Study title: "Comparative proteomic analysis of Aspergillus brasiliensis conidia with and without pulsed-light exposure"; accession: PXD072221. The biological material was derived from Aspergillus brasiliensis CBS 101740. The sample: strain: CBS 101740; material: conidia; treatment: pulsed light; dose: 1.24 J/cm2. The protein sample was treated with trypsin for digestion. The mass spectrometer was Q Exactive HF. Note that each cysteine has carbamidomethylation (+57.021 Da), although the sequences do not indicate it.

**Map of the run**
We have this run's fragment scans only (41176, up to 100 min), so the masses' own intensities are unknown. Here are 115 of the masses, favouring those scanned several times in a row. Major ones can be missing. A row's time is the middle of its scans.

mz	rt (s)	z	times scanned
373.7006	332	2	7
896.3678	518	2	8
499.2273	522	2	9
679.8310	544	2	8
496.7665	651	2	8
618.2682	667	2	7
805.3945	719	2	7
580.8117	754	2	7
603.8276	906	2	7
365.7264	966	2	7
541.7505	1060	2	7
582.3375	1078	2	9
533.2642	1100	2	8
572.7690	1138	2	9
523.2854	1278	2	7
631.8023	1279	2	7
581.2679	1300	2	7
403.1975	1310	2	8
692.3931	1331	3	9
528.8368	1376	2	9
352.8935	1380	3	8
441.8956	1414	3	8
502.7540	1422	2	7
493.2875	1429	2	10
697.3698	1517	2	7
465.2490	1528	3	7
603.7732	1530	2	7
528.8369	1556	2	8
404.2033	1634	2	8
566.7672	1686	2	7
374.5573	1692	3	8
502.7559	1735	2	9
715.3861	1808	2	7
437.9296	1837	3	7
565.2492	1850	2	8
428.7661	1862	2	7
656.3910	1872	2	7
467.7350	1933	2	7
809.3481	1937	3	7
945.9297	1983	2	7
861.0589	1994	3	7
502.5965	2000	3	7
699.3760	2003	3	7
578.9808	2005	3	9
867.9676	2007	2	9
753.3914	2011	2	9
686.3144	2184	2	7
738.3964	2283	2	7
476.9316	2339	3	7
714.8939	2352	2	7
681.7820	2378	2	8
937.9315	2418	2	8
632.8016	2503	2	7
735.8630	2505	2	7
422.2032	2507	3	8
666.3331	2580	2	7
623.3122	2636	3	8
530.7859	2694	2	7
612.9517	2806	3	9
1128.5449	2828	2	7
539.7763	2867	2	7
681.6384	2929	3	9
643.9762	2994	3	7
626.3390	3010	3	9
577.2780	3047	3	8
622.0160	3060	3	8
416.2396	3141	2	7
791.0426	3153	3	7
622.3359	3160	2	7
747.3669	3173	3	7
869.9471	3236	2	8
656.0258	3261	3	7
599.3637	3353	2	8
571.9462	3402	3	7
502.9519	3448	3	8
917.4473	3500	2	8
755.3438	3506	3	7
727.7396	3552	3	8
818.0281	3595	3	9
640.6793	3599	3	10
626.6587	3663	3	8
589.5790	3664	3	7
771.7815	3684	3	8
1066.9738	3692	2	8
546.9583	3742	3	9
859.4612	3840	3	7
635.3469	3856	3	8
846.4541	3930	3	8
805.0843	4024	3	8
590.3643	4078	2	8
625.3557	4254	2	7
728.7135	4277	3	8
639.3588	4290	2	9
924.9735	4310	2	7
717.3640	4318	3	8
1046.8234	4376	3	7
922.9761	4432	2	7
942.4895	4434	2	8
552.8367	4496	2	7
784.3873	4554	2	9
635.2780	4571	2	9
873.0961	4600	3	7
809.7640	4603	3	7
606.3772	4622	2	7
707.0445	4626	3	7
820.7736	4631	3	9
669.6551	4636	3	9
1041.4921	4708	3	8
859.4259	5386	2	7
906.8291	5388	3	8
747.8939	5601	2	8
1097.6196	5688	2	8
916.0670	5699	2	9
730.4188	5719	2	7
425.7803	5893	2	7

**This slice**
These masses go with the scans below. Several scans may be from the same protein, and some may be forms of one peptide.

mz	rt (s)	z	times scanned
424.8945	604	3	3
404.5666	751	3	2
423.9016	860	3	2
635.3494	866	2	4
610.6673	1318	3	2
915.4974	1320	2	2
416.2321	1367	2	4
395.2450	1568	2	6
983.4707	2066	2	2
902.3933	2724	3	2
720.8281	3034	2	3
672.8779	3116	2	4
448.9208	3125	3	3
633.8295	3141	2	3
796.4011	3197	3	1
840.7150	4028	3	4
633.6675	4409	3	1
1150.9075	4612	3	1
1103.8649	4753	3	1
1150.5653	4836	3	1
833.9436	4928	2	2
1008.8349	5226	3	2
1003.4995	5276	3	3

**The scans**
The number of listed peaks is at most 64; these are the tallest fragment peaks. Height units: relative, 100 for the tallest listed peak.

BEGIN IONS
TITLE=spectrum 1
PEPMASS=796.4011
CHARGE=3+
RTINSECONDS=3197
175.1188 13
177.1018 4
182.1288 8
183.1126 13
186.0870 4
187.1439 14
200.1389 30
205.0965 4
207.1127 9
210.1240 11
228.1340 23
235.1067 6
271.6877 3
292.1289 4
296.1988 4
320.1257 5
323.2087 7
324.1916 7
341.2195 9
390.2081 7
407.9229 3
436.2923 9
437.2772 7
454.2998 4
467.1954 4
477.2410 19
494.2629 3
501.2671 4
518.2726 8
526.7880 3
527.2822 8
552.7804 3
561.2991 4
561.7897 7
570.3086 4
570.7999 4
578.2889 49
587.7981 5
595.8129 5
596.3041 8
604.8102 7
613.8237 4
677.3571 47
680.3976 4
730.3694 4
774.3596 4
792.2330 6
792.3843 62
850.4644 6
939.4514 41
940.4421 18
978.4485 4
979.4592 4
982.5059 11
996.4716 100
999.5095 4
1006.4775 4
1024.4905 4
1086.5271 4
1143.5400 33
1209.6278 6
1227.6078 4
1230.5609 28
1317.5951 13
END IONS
Assignment: QVILKDTSNASSFGFDVTSSQR (99%)
From: Nephrocystin 3-like N-terminal domain-containing protein (ASPBRDRAFT_211648, A0A1L9U3L0)
Interpreted peaks:
mz,ion
175.1188,y1
177.1018,FG-28 internal
186.0870,NA internal
200.1389,a2
205.0965,FG internal
207.1127,SF-28 internal
210.1240,b2-18
228.1340,b2
235.1067,SF internal
292.1289,SFG internal
320.1257,GFD internal
323.2087,b3-18
324.1916,b3-17
341.2195,b3
390.2081,y3
436.2923,b4-18
437.2772,b4-17
454.2998,b4
467.1954,FGFD internal
477.2410,y4
526.7880,b10-18(2+)
527.2822,b10-17(2+)
570.3086,b11-18(2+)
570.7999,b11-17(2+)
578.2889,y5
613.8237,b12-18(2+)
677.3571,y6
680.3976,b6-17
792.3843,y7
939.4514,y8
996.4716,y9
1143.5400,y10
1317.5951,y12

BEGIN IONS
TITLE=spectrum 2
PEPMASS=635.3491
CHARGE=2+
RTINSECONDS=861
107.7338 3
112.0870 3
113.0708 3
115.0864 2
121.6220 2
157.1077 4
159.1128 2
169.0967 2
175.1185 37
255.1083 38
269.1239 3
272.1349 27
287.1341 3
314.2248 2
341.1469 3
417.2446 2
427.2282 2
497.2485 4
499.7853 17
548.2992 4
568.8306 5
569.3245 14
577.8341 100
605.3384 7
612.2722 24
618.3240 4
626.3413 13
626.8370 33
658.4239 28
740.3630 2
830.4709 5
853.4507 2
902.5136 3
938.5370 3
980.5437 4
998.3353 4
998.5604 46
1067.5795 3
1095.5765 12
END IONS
Assignment: DRPAGDKLLER (99%)
From: Nephrocystin 3-like N-terminal domain-containing protein (ASPBRDRAFT_211648, A0A1L9U3L0)
Interpreted peaks:
mz,ion
112.0870,immonium R-17
157.1077,y1-18
169.0967,PA internal
175.1185,y1
255.1083,b2-17
272.1349,b2
287.1341,y2-17
341.1469,PAGD internal
417.2446,y3
427.2282,b8(2+)
497.2485,b5
499.7853,y9(2+)
568.8306,y10-18(2+)
569.3245,y10-17(2+)
577.8341,y10(2+)
612.2722,b6
626.3413,precursor-18(2+)
626.8370,precursor-17(2+)
658.4239,y5
740.3630,b7
830.4709,y7
853.4507,b8
980.5437,y9-18
998.5604,y9
1067.5795,a10
1095.5765,b10

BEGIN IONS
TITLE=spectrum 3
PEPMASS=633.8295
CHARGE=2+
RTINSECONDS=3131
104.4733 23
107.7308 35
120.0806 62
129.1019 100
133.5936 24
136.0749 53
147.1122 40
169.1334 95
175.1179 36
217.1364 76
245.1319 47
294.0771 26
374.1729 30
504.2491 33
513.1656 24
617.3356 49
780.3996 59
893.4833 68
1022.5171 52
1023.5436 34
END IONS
Assignment: LMELYLSQNR (99%)
From: Nephrocystin 3-like N-terminal domain-containing protein (ASPBRDRAFT_211648, A0A1L9U3L0)
Interpreted peaks:
mz,ion
136.0749,immonium Y
175.1179,y1
217.1364,a2
245.1319,b2
374.1729,b3
504.2491,y4
617.3356,y5
780.3996,y6
893.4833,y7
1022.5171,y8

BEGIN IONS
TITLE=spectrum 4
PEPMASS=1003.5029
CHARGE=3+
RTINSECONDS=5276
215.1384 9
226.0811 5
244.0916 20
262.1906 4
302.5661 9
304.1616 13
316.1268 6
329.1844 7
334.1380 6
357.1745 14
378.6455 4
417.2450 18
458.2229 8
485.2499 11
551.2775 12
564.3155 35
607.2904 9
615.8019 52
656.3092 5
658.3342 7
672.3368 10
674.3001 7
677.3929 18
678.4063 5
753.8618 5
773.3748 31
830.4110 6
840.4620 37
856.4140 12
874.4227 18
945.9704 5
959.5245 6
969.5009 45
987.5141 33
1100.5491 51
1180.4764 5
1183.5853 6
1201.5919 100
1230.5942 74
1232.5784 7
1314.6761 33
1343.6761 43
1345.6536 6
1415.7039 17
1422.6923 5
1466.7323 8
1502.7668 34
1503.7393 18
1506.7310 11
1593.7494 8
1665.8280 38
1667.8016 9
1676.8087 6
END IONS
Assignment: VREDSSVTLNEIYSTLTMEYLFLER (99%)
From: Nephrocystin 3-like N-terminal domain-containing protein (ASPBRDRAFT_211648, A0A1L9U3L0)
Interpreted peaks:
mz,ion
215.1384,TL internal
226.0811,NE-18 internal
244.0916,NE internal
304.1616,y2
357.1745,LNE internal
417.2450,y3
458.2229,TLNE internal
485.2499,y7(2+)
551.2775,b10(2+)
564.3155,y4
607.2904,b11-17(2+)
615.8019,b11(2+)
656.3092,b6-18
672.3368,b12(2+)
674.3001,b6
677.3929,y5
753.8618,b13(2+)
773.3748,b7
840.4620,y6
856.4140,b8-18
874.4227,b8
945.9704,b17-18(2+)
969.5009,y7
987.5141,b9
1100.5491,y8
1183.5853,y9-18
1201.5919,y9
1230.5942,b11
1314.6761,y10
1343.6761,b12
1415.7039,y11
1502.7668,y12
1506.7310,b13
1593.7494,b14
1665.8280,y13
1676.8087,b15-18

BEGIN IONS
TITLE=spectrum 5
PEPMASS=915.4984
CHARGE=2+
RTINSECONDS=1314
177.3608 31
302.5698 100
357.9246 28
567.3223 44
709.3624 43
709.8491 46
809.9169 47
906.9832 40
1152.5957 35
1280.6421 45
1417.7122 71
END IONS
Assignment: VISIHQDKLNDYTKR (90%)
From: Nephrocystin 3-like N-terminal domain-containing protein (ASPBRDRAFT_211648, A0A1L9U3L0)
Interpreted peaks:
mz,ion
567.3223,y4
709.3624,y11(2+)
906.9832,precursor-17(2+)
1152.5957,y9
1280.6421,y10
1417.7122,y11

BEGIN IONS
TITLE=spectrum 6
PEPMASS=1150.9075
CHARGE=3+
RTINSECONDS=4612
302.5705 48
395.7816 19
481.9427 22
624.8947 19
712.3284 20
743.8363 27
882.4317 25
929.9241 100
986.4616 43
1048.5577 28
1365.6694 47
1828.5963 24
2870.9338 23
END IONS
Assignment: RGETHMAVSM(ox)LQEATAEILSTETSATQLSAAAK with an M+1 precursor (50%); alternatively RGETHM(ox)AVSMLQEATAEILSTETSATQLSAAAK with an M+1 precursor (5%)
From: Nephrocystin 3-like N-terminal domain-containing protein (ASPBRDRAFT_211648, A0A1L9U3L0), if the peptide is right
Interpreted peaks, assuming the first:
mz,ion
712.3284,b6
743.8363,b13(2+)
882.4317,b8
929.9241,b17(2+)
986.4616,b18(2+)
1048.5577,y11
1365.6694,y14

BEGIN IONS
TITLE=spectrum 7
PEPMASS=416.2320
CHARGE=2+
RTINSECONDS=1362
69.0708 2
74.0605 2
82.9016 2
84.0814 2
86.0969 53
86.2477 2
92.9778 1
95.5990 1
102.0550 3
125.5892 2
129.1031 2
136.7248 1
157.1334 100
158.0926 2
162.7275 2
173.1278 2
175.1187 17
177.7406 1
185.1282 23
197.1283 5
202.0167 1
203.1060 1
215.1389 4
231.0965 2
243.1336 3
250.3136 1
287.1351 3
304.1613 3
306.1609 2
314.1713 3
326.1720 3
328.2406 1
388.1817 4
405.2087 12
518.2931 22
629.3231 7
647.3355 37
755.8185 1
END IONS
Assignment: AIELTER (99%)
From: Nephrocystin 3-like N-terminal domain-containing protein (ASPBRDRAFT_211648, A0A1L9U3L0)
Interpreted peaks:
mz,ion
74.0605,immonium T
86.0969,immonium L/I
102.0550,immonium E
157.1334,a2
158.0926,y1-17
175.1187,y1
185.1282,b2
197.1283,LT-18 internal
215.1389,LT internal
231.0965,TE internal
243.1336,IE internal
287.1351,y2-17
304.1613,y2
314.1713,b3
388.1817,y3-17
405.2087,y3
518.2931,y4
629.3231,y5-18
647.3355,y5

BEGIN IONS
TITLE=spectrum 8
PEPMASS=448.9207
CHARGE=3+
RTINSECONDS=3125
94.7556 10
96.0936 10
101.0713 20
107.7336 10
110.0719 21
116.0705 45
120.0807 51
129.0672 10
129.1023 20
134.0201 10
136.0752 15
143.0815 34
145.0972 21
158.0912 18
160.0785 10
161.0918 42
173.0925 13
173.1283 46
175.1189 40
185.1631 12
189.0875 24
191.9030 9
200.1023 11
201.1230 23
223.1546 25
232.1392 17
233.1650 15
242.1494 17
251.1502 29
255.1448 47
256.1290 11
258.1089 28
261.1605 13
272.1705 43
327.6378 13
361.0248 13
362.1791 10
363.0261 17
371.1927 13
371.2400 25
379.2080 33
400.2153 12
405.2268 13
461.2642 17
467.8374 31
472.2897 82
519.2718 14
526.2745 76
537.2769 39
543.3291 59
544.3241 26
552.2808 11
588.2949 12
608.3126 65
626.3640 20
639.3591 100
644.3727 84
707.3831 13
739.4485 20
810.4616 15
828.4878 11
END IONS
Assignment: STSLQALTATVPR (99%)
From: Nephrocystin 3-like N-terminal domain-containing protein (ASPBRDRAFT_211648, A0A1L9U3L0)
Interpreted peaks:
mz,ion
101.0713,immonium Q
158.0912,y1-17
161.0918,a2
175.1189,y1
189.0875,b2
255.1448,y2-17
258.1089,b3-18
272.1705,y2
371.1927,b4-18
371.2400,y3
472.2897,y4
543.3291,y5
588.2949,b6
626.3640,y6-18
644.3727,y6
739.4485,y7-18
828.4878,y8

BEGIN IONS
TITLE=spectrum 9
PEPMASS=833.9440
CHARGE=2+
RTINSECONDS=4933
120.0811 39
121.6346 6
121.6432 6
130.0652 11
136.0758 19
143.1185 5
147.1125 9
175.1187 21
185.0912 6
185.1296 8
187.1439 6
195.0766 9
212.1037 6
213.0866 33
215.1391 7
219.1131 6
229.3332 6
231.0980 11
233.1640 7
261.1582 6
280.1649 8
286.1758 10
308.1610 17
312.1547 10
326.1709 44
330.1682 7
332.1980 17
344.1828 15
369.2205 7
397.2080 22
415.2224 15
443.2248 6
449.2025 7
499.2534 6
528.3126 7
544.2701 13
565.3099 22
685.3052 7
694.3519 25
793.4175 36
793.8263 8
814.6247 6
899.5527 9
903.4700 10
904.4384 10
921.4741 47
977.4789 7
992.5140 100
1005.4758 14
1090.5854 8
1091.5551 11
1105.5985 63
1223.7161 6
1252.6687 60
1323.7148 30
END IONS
Assignment: ETLAFLAQVEYNLR (99%)
From: Nephrocystin 3-like N-terminal domain-containing protein (ASPBRDRAFT_211648, A0A1L9U3L0)
Interpreted peaks:
mz,ion
120.0811,immonium F
136.0758,immonium Y
175.1187,y1
185.1296,LA internal
187.1439,TL-28 internal
213.0866,b2-18
215.1391,TL internal
219.1131,AF internal
231.0980,b2
233.1640,FL-28 internal
261.1582,FL internal
286.1758,TLA internal
326.1709,b3-18
332.1980,LAF internal
344.1828,b3
397.2080,b4-18
415.2224,b4
544.2701,b5-18
565.3099,y4
694.3519,y5
793.4175,y6
903.4700,y7-18
921.4741,y7
992.5140,y8
1105.5985,y9
1252.6687,y10
1323.7148,y11

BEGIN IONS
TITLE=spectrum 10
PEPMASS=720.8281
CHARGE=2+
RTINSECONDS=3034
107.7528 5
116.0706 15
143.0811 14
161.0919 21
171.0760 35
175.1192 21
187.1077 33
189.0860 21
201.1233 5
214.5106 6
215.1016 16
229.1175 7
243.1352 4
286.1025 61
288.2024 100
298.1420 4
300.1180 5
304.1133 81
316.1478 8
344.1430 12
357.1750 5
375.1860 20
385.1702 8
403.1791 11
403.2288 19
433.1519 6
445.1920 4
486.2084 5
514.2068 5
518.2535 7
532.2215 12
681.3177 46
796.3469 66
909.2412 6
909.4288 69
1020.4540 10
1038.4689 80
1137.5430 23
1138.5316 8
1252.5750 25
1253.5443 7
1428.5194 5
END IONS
Assignment: STDVEIDYDDIR (99%)
From: Nephrocystin 3-like N-terminal domain-containing protein (ASPBRDRAFT_211648, A0A1L9U3L0)
Interpreted peaks:
mz,ion
161.0919,a2
171.0760,b2-18
175.1192,y1
187.1077,DV-28 internal
189.0860,b2
201.1233,VE-28 internal
215.1016,DV internal
229.1175,VE internal
243.1352,EI internal
286.1025,b3-18
288.2024,y2
304.1133,b3
316.1478,TDV internal
344.1430,DVE internal
375.1860,a4
385.1702,b4-18
403.1791,b4
403.2288,y3
445.1920,TDVE internal
514.2068,b5-18
518.2535,y4
532.2215,b5
681.3177,y5
796.3469,y6
909.4288,y7
1020.4540,y8-18
1038.4689,y8
1137.5430,y9
1252.5750,y10

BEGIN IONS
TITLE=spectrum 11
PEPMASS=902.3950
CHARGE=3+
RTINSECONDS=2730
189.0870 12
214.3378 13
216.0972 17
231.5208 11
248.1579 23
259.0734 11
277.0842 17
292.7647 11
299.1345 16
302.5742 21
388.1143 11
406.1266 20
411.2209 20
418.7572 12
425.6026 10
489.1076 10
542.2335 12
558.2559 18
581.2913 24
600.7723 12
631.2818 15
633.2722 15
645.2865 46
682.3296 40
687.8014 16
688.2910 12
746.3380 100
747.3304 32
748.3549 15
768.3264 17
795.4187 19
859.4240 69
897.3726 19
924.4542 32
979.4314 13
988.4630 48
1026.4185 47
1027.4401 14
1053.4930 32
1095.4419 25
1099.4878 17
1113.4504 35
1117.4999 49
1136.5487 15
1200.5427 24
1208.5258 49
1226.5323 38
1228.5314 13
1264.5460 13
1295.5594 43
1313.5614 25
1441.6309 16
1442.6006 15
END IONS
Assignment: STQGWAHEESLSQM(ox)EEITSM(ox)YTK (99%)
From: Nephrocystin 3-like N-terminal domain-containing protein (ASPBRDRAFT_211648, A0A1L9U3L0)
Interpreted peaks:
mz,ion
189.0870,b2
216.0972,SQ internal
248.1579,y2
259.0734,M(ox)E-18 internal
277.0842,M(ox)E internal
299.1345,b3-18
388.1143,M(ox)EE-18 internal
406.1266,M(ox)EE internal
411.2209,y3
542.2335,b5-18
558.2559,y4
581.2913,y5-64
631.2818,b6
645.2865,y5
687.8014,y11-18(2+)
688.2910,y11-17(2+)
746.3380,y6
768.3264,b7
795.4187,y7-64
859.4240,y7
897.3726,b8
988.4630,y8
1026.4185,b9
1095.4419,b10-18
1099.4878,y9-18
1113.4504,b10
1117.4999,y9
1200.5427,y10-64
1208.5258,b11-18
1226.5323,b11
1264.5460,y10
1295.5594,b12-18
1313.5614,b12
1441.6309,b13

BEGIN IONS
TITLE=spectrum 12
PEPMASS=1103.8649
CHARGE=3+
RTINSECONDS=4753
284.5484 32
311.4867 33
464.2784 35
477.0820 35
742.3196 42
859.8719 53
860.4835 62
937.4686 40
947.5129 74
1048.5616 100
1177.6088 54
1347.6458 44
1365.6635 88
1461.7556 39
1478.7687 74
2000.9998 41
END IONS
Assignment: GETHM(ox)AVSM(ox)LQEATAEILSTETSATQLSAAAK (90%)
From: Nephrocystin 3-like N-terminal domain-containing protein (ASPBRDRAFT_211648, A0A1L9U3L0)
Interpreted peaks:
mz,ion
742.3196,b7
859.8719,b16(2+)
860.4835,y9
947.5129,y10
1048.5616,y11
1177.6088,y12
1461.7556,y15-17
1478.7687,y15

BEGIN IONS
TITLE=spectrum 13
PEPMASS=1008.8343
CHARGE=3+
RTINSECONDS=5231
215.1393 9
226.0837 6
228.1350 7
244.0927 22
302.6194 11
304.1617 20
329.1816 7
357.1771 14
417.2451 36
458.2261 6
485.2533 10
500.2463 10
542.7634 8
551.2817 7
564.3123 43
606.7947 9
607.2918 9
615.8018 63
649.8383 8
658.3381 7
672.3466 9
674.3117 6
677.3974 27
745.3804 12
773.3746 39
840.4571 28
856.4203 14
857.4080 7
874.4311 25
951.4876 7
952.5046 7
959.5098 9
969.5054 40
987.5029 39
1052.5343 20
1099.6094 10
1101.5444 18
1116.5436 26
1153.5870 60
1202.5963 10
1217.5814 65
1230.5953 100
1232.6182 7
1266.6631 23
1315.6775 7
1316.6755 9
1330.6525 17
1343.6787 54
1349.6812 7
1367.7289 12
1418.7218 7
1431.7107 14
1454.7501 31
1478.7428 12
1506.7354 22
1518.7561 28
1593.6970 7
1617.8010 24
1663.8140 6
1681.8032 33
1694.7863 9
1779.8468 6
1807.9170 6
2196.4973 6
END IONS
Compared with scan 4, this peptide measures about 15.99 Da heavier. Recurring here: that scan's b13, y2, y3, y4, y5, y6, y7 and y7(2+). Shifted by that mass: scan 4's y8 to 1116.5436, y9 to 1217.5814, y10 to 1330.6525, y11 to 1431.7107, y12 to 1518.7561.
Assignment: VREDSSVTLNEIYSTLTM(ox)EYLFLER (99%)
From: Nephrocystin 3-like N-terminal domain-containing protein (ASPBRDRAFT_211648, A0A1L9U3L0)
Interpreted peaks:
mz,ion
215.1393,TL internal
226.0837,NE-18 internal
228.1350,LN internal
244.0927,NE internal
304.1617,y2
329.1816,TLN internal
357.1771,LNE internal
417.2451,y3
458.2261,TLNE internal
485.2533,y7(2+)
500.2463,b4
542.7634,b10-17(2+)
551.2817,b10(2+)
564.3123,y4
606.7947,b11-18(2+)
607.2918,b11-17(2+)
615.8018,b11(2+)
672.3466,b12(2+)
674.3117,b6
677.3974,y5
745.3804,a7
773.3746,b7
840.4571,y6
856.4203,b8-18
857.4080,b8-17
874.4311,b8
951.4876,y7-18
959.5098,a9
969.5054,y7
987.5029,b9
1052.5343,y8-64
1101.5444,b10
1116.5436,y8
1153.5870,y9-64
1202.5963,a11
1217.5814,y9
1230.5953,b11
1266.6631,y10-64
1315.6775,a12
1316.6755,a12 iso1
1330.6525,y10
1343.6787,b12
1431.7107,y11
1454.7501,y12-64
1478.7428,a13
1506.7354,b13
1518.7561,y12
1663.8140,y13-18
1681.8032,y13
1807.9170,b16

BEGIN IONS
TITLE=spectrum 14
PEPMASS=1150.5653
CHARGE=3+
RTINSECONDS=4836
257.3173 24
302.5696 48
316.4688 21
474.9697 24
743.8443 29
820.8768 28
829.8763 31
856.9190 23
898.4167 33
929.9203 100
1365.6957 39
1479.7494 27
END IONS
Assignment: RGETHM(ox)AVSMLQEATAEILSTETSATQLSAAAK (35%)
From: Nephrocystin 3-like N-terminal domain-containing protein (ASPBRDRAFT_211648, A0A1L9U3L0), if the peptide is right
Interpreted peaks:
mz,ion
743.8443,b13(2+)
820.8768,b15-18(2+)
829.8763,b15(2+)
898.4167,b8
929.9203,b17(2+)
1365.6957,y14

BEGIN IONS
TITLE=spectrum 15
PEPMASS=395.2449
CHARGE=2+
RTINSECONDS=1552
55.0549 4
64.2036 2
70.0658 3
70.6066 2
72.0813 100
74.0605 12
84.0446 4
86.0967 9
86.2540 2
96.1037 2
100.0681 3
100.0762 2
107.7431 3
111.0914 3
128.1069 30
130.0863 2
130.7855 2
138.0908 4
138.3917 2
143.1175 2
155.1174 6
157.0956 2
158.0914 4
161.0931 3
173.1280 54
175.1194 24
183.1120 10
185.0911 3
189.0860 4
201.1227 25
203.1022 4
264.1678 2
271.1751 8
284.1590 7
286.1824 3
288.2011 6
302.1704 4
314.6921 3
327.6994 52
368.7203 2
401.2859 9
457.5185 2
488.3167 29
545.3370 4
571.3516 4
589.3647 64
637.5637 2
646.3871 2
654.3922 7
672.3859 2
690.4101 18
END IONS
Assignment: VTTSLLR (99%)
From: Nephrocystin 3-like N-terminal domain-containing protein (ASPBRDRAFT_211648, A0A1L9U3L0)
Interpreted peaks:
mz,ion
72.0813,immonium V
74.0605,immonium T
86.0967,immonium L/I
158.0914,y1-17
161.0931,TS-28 internal
173.1280,a2
175.1194,y1
183.1120,b2-18
185.0911,TT-18 internal
189.0860,TS internal
201.1227,b2
203.1022,TT internal
271.1751,y2-17
284.1590,b3-18
286.1824,y5-18(2+)
288.2011,y2
302.1704,b3
401.2859,y3
488.3167,y4
571.3516,y5-18
589.3647,y5
690.4101,y6

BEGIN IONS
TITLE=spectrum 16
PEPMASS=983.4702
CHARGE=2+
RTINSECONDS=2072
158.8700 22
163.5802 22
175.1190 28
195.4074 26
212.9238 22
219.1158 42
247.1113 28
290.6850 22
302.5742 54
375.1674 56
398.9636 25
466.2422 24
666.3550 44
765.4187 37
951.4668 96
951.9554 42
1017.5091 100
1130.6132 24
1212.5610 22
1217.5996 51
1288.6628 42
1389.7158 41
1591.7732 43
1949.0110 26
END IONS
Assignment: M(ox)VQSDTASIHDVTVQYR (99%)
From: Nephrocystin 3-like N-terminal domain-containing protein (ASPBRDRAFT_211648, A0A1L9U3L0)
Interpreted peaks:
mz,ion
175.1190,y1
219.1158,a2
247.1113,b2
375.1674,b3
466.2422,y3
666.3550,y5
765.4187,y6
951.4668,precursor-64(2+)
1017.5091,y8
1130.6132,y9
1288.6628,y11
1389.7158,y12
1591.7732,y14

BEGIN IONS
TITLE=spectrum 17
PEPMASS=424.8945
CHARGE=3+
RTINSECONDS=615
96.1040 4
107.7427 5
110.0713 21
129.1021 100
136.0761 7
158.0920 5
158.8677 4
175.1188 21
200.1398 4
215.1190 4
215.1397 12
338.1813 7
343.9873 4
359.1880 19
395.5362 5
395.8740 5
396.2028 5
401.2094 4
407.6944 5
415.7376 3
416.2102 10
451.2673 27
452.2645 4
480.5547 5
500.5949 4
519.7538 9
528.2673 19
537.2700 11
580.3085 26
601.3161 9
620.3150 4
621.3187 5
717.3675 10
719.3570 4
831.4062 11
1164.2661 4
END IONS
Assignment: AKELNHELYR (99%)
From: Nephrocystin 3-like N-terminal domain-containing protein (ASPBRDRAFT_211648, A0A1L9U3L0)
Interpreted peaks:
mz,ion
110.0713,immonium H
136.0761,immonium Y
158.0920,y1-17
175.1188,y1
200.1398,b2
338.1813,y2
359.1880,y5(2+)
407.6944,y6-17(2+)
416.2102,y6(2+)
451.2673,y3
528.2673,y8-18(2+)
537.2700,y8(2+)
580.3085,y4
601.3161,y9(2+)
717.3675,y5
831.4062,y6

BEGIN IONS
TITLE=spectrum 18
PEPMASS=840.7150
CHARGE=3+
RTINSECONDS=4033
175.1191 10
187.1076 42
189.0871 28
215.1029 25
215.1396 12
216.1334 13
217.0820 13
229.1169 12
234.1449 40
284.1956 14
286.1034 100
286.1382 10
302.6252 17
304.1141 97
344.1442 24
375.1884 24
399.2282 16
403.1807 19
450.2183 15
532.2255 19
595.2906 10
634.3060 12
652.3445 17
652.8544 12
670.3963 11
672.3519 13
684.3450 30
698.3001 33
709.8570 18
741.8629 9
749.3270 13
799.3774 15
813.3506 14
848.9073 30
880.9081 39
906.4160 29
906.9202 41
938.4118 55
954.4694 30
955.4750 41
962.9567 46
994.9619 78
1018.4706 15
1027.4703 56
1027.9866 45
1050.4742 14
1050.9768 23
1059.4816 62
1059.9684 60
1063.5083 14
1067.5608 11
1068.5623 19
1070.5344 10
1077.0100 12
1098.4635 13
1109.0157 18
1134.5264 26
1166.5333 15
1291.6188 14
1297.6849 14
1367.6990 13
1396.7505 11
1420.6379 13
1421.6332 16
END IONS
Relative to scan 10, this peptide measures about 1079.48 Da heavier. Shared peaks include scan 10's b2, b3, b4 and b5. Shifted by that mass: scan 10's y2 to 1367.6990 (y12 here).
Assignment: STDVEIDYDDIRATLDTM(ox)SESK (99%)
From: Nephrocystin 3-like N-terminal domain-containing protein (ASPBRDRAFT_211648, A0A1L9U3L0)
Interpreted peaks:
mz,ion
187.1076,DV-28 internal
189.0871,b2
215.1029,DV internal
215.1396,TL internal
216.1334,y2-18
217.0820,TD internal
229.1169,VE internal
234.1449,y2
286.1034,b3-18
304.1141,b3
344.1442,DVE internal
375.1884,a4
403.1807,b4
450.2183,y4
532.2255,b5
634.3060,y6-64
652.3445,y12-64(2+)
684.3450,y12(2+)
698.3001,y6
709.8570,y13-64(2+)
741.8629,y13(2+)
749.3270,y7-64
799.3774,y14(2+)
848.9073,y15-64(2+)
880.9081,y15(2+)
906.4160,y16-64(2+)
906.9202,y16-64(2+) iso1
938.4118,y16(2+)
962.9567,y17-64(2+)
994.9619,y17(2+)
1027.4703,y9
1050.4742,y18-18(2+)
1050.9768,y18-17(2+)
1059.4816,y18(2+)
1077.0100,y19-64(2+)
1109.0157,y19(2+)
1134.5264,y20-64(2+)
1166.5333,y20(2+)
1367.6990,y12

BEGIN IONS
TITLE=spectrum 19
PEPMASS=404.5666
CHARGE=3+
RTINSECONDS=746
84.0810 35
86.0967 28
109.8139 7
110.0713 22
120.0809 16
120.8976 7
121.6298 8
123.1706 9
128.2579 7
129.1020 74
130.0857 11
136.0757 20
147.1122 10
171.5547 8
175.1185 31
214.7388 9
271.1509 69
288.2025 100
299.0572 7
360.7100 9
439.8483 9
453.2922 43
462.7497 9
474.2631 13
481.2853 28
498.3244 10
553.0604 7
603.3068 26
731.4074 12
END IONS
Assignment: RNPLKEADIR (99%)
From: Nephrocystin 3-like N-terminal domain-containing protein (ASPBRDRAFT_211648, A0A1L9U3L0)
Interpreted peaks:
mz,ion
84.0810,immonium K-17
86.0967,immonium L/I
175.1185,y1
271.1509,b2
288.2025,y2
360.7100,b6-18(2+)
453.2922,a4
462.7497,b8(2+)
474.2631,y4
481.2853,b4
603.3068,y5
731.4074,y6

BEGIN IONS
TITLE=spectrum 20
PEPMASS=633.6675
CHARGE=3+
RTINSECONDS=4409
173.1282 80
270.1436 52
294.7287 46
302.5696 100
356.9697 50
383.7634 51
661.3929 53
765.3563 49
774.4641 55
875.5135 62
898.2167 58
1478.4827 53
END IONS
Assignment: SCISLFGSTATITIQATK (60%)
From: Nephrocystin 3-like N-terminal domain-containing protein (ASPBRDRAFT_211648, A0A1L9U3L0), if the peptide is right
Interpreted peaks:
mz,ion
661.3929,y6
765.3563,b7
774.4641,y7
875.5135,y8

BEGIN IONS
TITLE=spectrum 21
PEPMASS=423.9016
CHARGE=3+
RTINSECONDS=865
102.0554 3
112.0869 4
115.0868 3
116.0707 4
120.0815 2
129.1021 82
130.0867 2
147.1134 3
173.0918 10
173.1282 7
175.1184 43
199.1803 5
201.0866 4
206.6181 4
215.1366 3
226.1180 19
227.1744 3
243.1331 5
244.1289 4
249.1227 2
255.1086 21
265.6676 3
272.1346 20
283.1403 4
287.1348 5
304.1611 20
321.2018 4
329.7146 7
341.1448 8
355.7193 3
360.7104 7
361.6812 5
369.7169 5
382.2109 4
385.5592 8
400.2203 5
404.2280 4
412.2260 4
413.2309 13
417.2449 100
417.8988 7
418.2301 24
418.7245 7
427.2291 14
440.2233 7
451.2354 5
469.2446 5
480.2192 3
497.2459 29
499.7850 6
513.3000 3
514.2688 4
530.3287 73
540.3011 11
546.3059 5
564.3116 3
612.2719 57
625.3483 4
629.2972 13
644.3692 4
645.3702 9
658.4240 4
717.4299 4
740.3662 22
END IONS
The same neutral mass as scan 2, in a different charge state and at about the same time. Shared peaks include scan 2's b5, b6, b7, b8(2+), y1, y3, y5 and y9(2+).
Assignment: DRPAGDKLLER (99%)
From: Nephrocystin 3-like N-terminal domain-containing protein (ASPBRDRAFT_211648, A0A1L9U3L0)
Interpreted peaks:
mz,ion
102.0554,immonium E
112.0869,immonium R-17
175.1184,y1
199.1803,LL-28 internal
215.1366,LE-28 internal
226.1180,PAG internal
227.1744,LL internal
243.1331,LE internal
244.1289,DK internal
255.1086,b2-17
265.6676,y4(2+)
272.1346,b2
287.1348,y2-17
304.1611,y2
321.2018,y5-17(2+)
329.7146,y5(2+)
341.1448,PAGD internal
361.6812,b7-18(2+)
385.5592,y10(3+)
400.2203,y3-17
412.2260,a4
417.2449,y3
417.8988,precursor-18(3+)
427.2291,b8(2+)
440.2233,b4
480.2192,b5-17
497.2459,b5
499.7850,y9(2+)
513.3000,y4-17
530.3287,y4
612.2719,b6
658.4240,y5
740.3662,b7

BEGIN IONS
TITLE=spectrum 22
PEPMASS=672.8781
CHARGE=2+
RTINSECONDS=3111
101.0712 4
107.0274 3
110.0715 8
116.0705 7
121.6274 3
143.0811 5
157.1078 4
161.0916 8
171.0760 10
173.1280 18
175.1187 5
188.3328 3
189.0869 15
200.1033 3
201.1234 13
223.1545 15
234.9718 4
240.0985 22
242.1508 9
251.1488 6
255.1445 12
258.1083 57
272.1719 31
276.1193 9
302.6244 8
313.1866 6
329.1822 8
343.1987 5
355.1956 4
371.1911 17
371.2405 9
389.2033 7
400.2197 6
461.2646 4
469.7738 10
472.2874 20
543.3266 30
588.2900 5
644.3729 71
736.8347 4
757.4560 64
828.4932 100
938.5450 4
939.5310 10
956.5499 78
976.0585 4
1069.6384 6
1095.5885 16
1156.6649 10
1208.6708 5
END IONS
The same neutral mass as scan 8, at another charge and at about the same time. Recurring here: that scan's b2, y1, y2, y3, y4, y5, y6 and y8.
Assignment: STSLQALTATVPR (99%)
From: Nephrocystin 3-like N-terminal domain-containing protein (ASPBRDRAFT_211648, A0A1L9U3L0)
Interpreted peaks:
mz,ion
101.0712,immonium Q
157.1078,y1-18
161.0916,a2
171.0760,b2-18
173.1280,SL-28 internal
175.1187,y1
189.0869,b2
200.1033,QA internal
201.1234,SL internal
242.1508,LQ internal
255.1445,y2-17
258.1083,b3-18
272.1719,y2
276.1193,b3
313.1866,LQA internal
329.1822,SLQ internal
371.1911,b4-18
371.2405,y3
389.2033,b4
400.2197,SLQA internal
469.7738,y9-18(2+)
472.2874,y4
543.3266,y5
644.3729,y6
757.4560,y7
828.4932,y8
938.5450,y9-18
939.5310,y9-17
956.5499,y9
1069.6384,y10
1156.6649,y11

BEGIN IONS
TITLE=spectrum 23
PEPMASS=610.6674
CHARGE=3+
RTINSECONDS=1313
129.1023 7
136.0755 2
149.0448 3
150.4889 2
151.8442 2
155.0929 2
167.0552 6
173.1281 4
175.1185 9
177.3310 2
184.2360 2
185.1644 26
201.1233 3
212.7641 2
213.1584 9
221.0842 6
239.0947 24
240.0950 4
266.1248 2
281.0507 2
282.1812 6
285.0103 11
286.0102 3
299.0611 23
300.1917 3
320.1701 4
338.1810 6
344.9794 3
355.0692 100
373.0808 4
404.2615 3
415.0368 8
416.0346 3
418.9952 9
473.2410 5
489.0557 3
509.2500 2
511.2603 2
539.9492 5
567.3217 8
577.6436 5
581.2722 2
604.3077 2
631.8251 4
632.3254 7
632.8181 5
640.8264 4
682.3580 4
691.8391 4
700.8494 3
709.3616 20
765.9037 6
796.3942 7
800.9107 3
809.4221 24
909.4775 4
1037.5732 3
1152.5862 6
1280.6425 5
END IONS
Assignment: VISIHQDKLNDYTKR (99%)
From: Nephrocystin 3-like N-terminal domain-containing protein (ASPBRDRAFT_211648, A0A1L9U3L0)
Interpreted peaks:
mz,ion
136.0755,immonium Y
175.1185,y1
185.1644,a2
213.1584,b2
282.1812,b3-18
300.1917,b3
320.1701,SIH-18 internal
338.1810,SIH internal
404.2615,y3
539.9492,y13(3+)
567.3217,y4
577.6436,y14(3+)
631.8251,y10-18(2+)
632.3254,y10-17(2+)
640.8264,y10(2+)
700.8494,y11-17(2+)
709.3616,y11(2+)
765.9037,y12(2+)
796.3942,y6
800.9107,y13-17(2+)
809.4221,y13(2+)
909.4775,y7
1037.5732,y8

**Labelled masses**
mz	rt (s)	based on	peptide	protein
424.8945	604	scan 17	AKELNHELYR	Nephrocystin 3-like N-terminal domain-containing protein (A0A1L9U3L0)
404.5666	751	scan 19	RNPLKEADIR	Nephrocystin 3-like N-terminal domain-containing protein (A0A1L9U3L0)
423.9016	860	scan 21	DRPAGDKLLER	Nephrocystin 3-like N-terminal domain-containing protein (A0A1L9U3L0)
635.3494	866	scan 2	DRPAGDKLLER	Nephrocystin 3-like N-terminal domain-containing protein (A0A1L9U3L0)
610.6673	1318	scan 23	VISIHQDKLNDYTKR	Nephrocystin 3-like N-terminal domain-containing protein (A0A1L9U3L0)
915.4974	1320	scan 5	VISIHQDKLNDYTKR	Nephrocystin 3-like N-terminal domain-containing protein (A0A1L9U3L0)
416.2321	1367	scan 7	AIELTER	Nephrocystin 3-like N-terminal domain-containing protein (A0A1L9U3L0)
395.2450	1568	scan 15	VTTSLLR	Nephrocystin 3-like N-terminal domain-containing protein (A0A1L9U3L0)
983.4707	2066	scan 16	M(ox)VQSDTASIHDVTVQYR	Nephrocystin 3-like N-terminal domain-containing protein (A0A1L9U3L0)
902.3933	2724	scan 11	STQGWAHEESLSQM(ox)EEITSM(ox)YTK	Nephrocystin 3-like N-terminal domain-containing protein (A0A1L9U3L0)
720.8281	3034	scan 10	STDVEIDYDDIR	Nephrocystin 3-like N-terminal domain-containing protein (A0A1L9U3L0)
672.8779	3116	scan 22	STSLQALTATVPR	Nephrocystin 3-like N-terminal domain-containing protein (A0A1L9U3L0)
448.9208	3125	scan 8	STSLQALTATVPR	Nephrocystin 3-like N-terminal domain-containing protein (A0A1L9U3L0)
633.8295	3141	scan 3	LMELYLSQNR	Nephrocystin 3-like N-terminal domain-containing protein (A0A1L9U3L0)
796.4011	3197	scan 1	QVILKDTSNASSFGFDVTSSQR	Nephrocystin 3-like N-terminal domain-containing protein (A0A1L9U3L0)
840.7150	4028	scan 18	STDVEIDYDDIRATLDTM(ox)SESK	Nephrocystin 3-like N-terminal domain-containing protein (A0A1L9U3L0)
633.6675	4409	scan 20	SCISLFGSTATITIQATK (uncertain)	Nephrocystin 3-like N-terminal domain-containing protein (A0A1L9U3L0), if the peptide is right
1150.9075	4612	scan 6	RGETHMAVSM(ox)LQEATAEILSTETSATQLSAAAK with an M+1 precursor (uncertain)	Nephrocystin 3-like N-terminal domain-containing protein (A0A1L9U3L0), if the peptide is right
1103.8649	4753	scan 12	GETHM(ox)AVSM(ox)LQEATAEILSTETSATQLSAAAK	Nephrocystin 3-like N-terminal domain-containing protein (A0A1L9U3L0)
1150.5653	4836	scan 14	RGETHM(ox)AVSMLQEATAEILSTETSATQLSAAAK (only a guess)	Nephrocystin 3-like N-terminal domain-containing protein (A0A1L9U3L0), if the peptide is right
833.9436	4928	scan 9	ETLAFLAQVEYNLR	Nephrocystin 3-like N-terminal domain-containing protein (A0A1L9U3L0)
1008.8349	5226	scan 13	VREDSSVTLNEIYSTLTM(ox)EYLFLER	Nephrocystin 3-like N-terminal domain-containing protein (A0A1L9U3L0)
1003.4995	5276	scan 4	VREDSSVTLNEIYSTLTMEYLFLER	Nephrocystin 3-like N-terminal domain-containing protein (A0A1L9U3L0)

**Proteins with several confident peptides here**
- Scans 1, 2, 3, 4, 5, 7, 8, 9, 10, 11, 12, 13, 15, 16, 17, 18, 19, 21, 22 and 23: 16 peptides of Nephrocystin 3-like N-terminal domain-containing protein (ASPBRDRAFT_211648, A0A1L9U3L0). These scans cover residues 1132-1141, 1178-1184, 1193-1202, 1212-1229, 1240-1254, 1360-1376, 1423-1444, 1477-1499, 1501-1532, 1547-1617 and 1626-1638 of its 2059 residues. Scans 6, 14 and 20 may belong here too.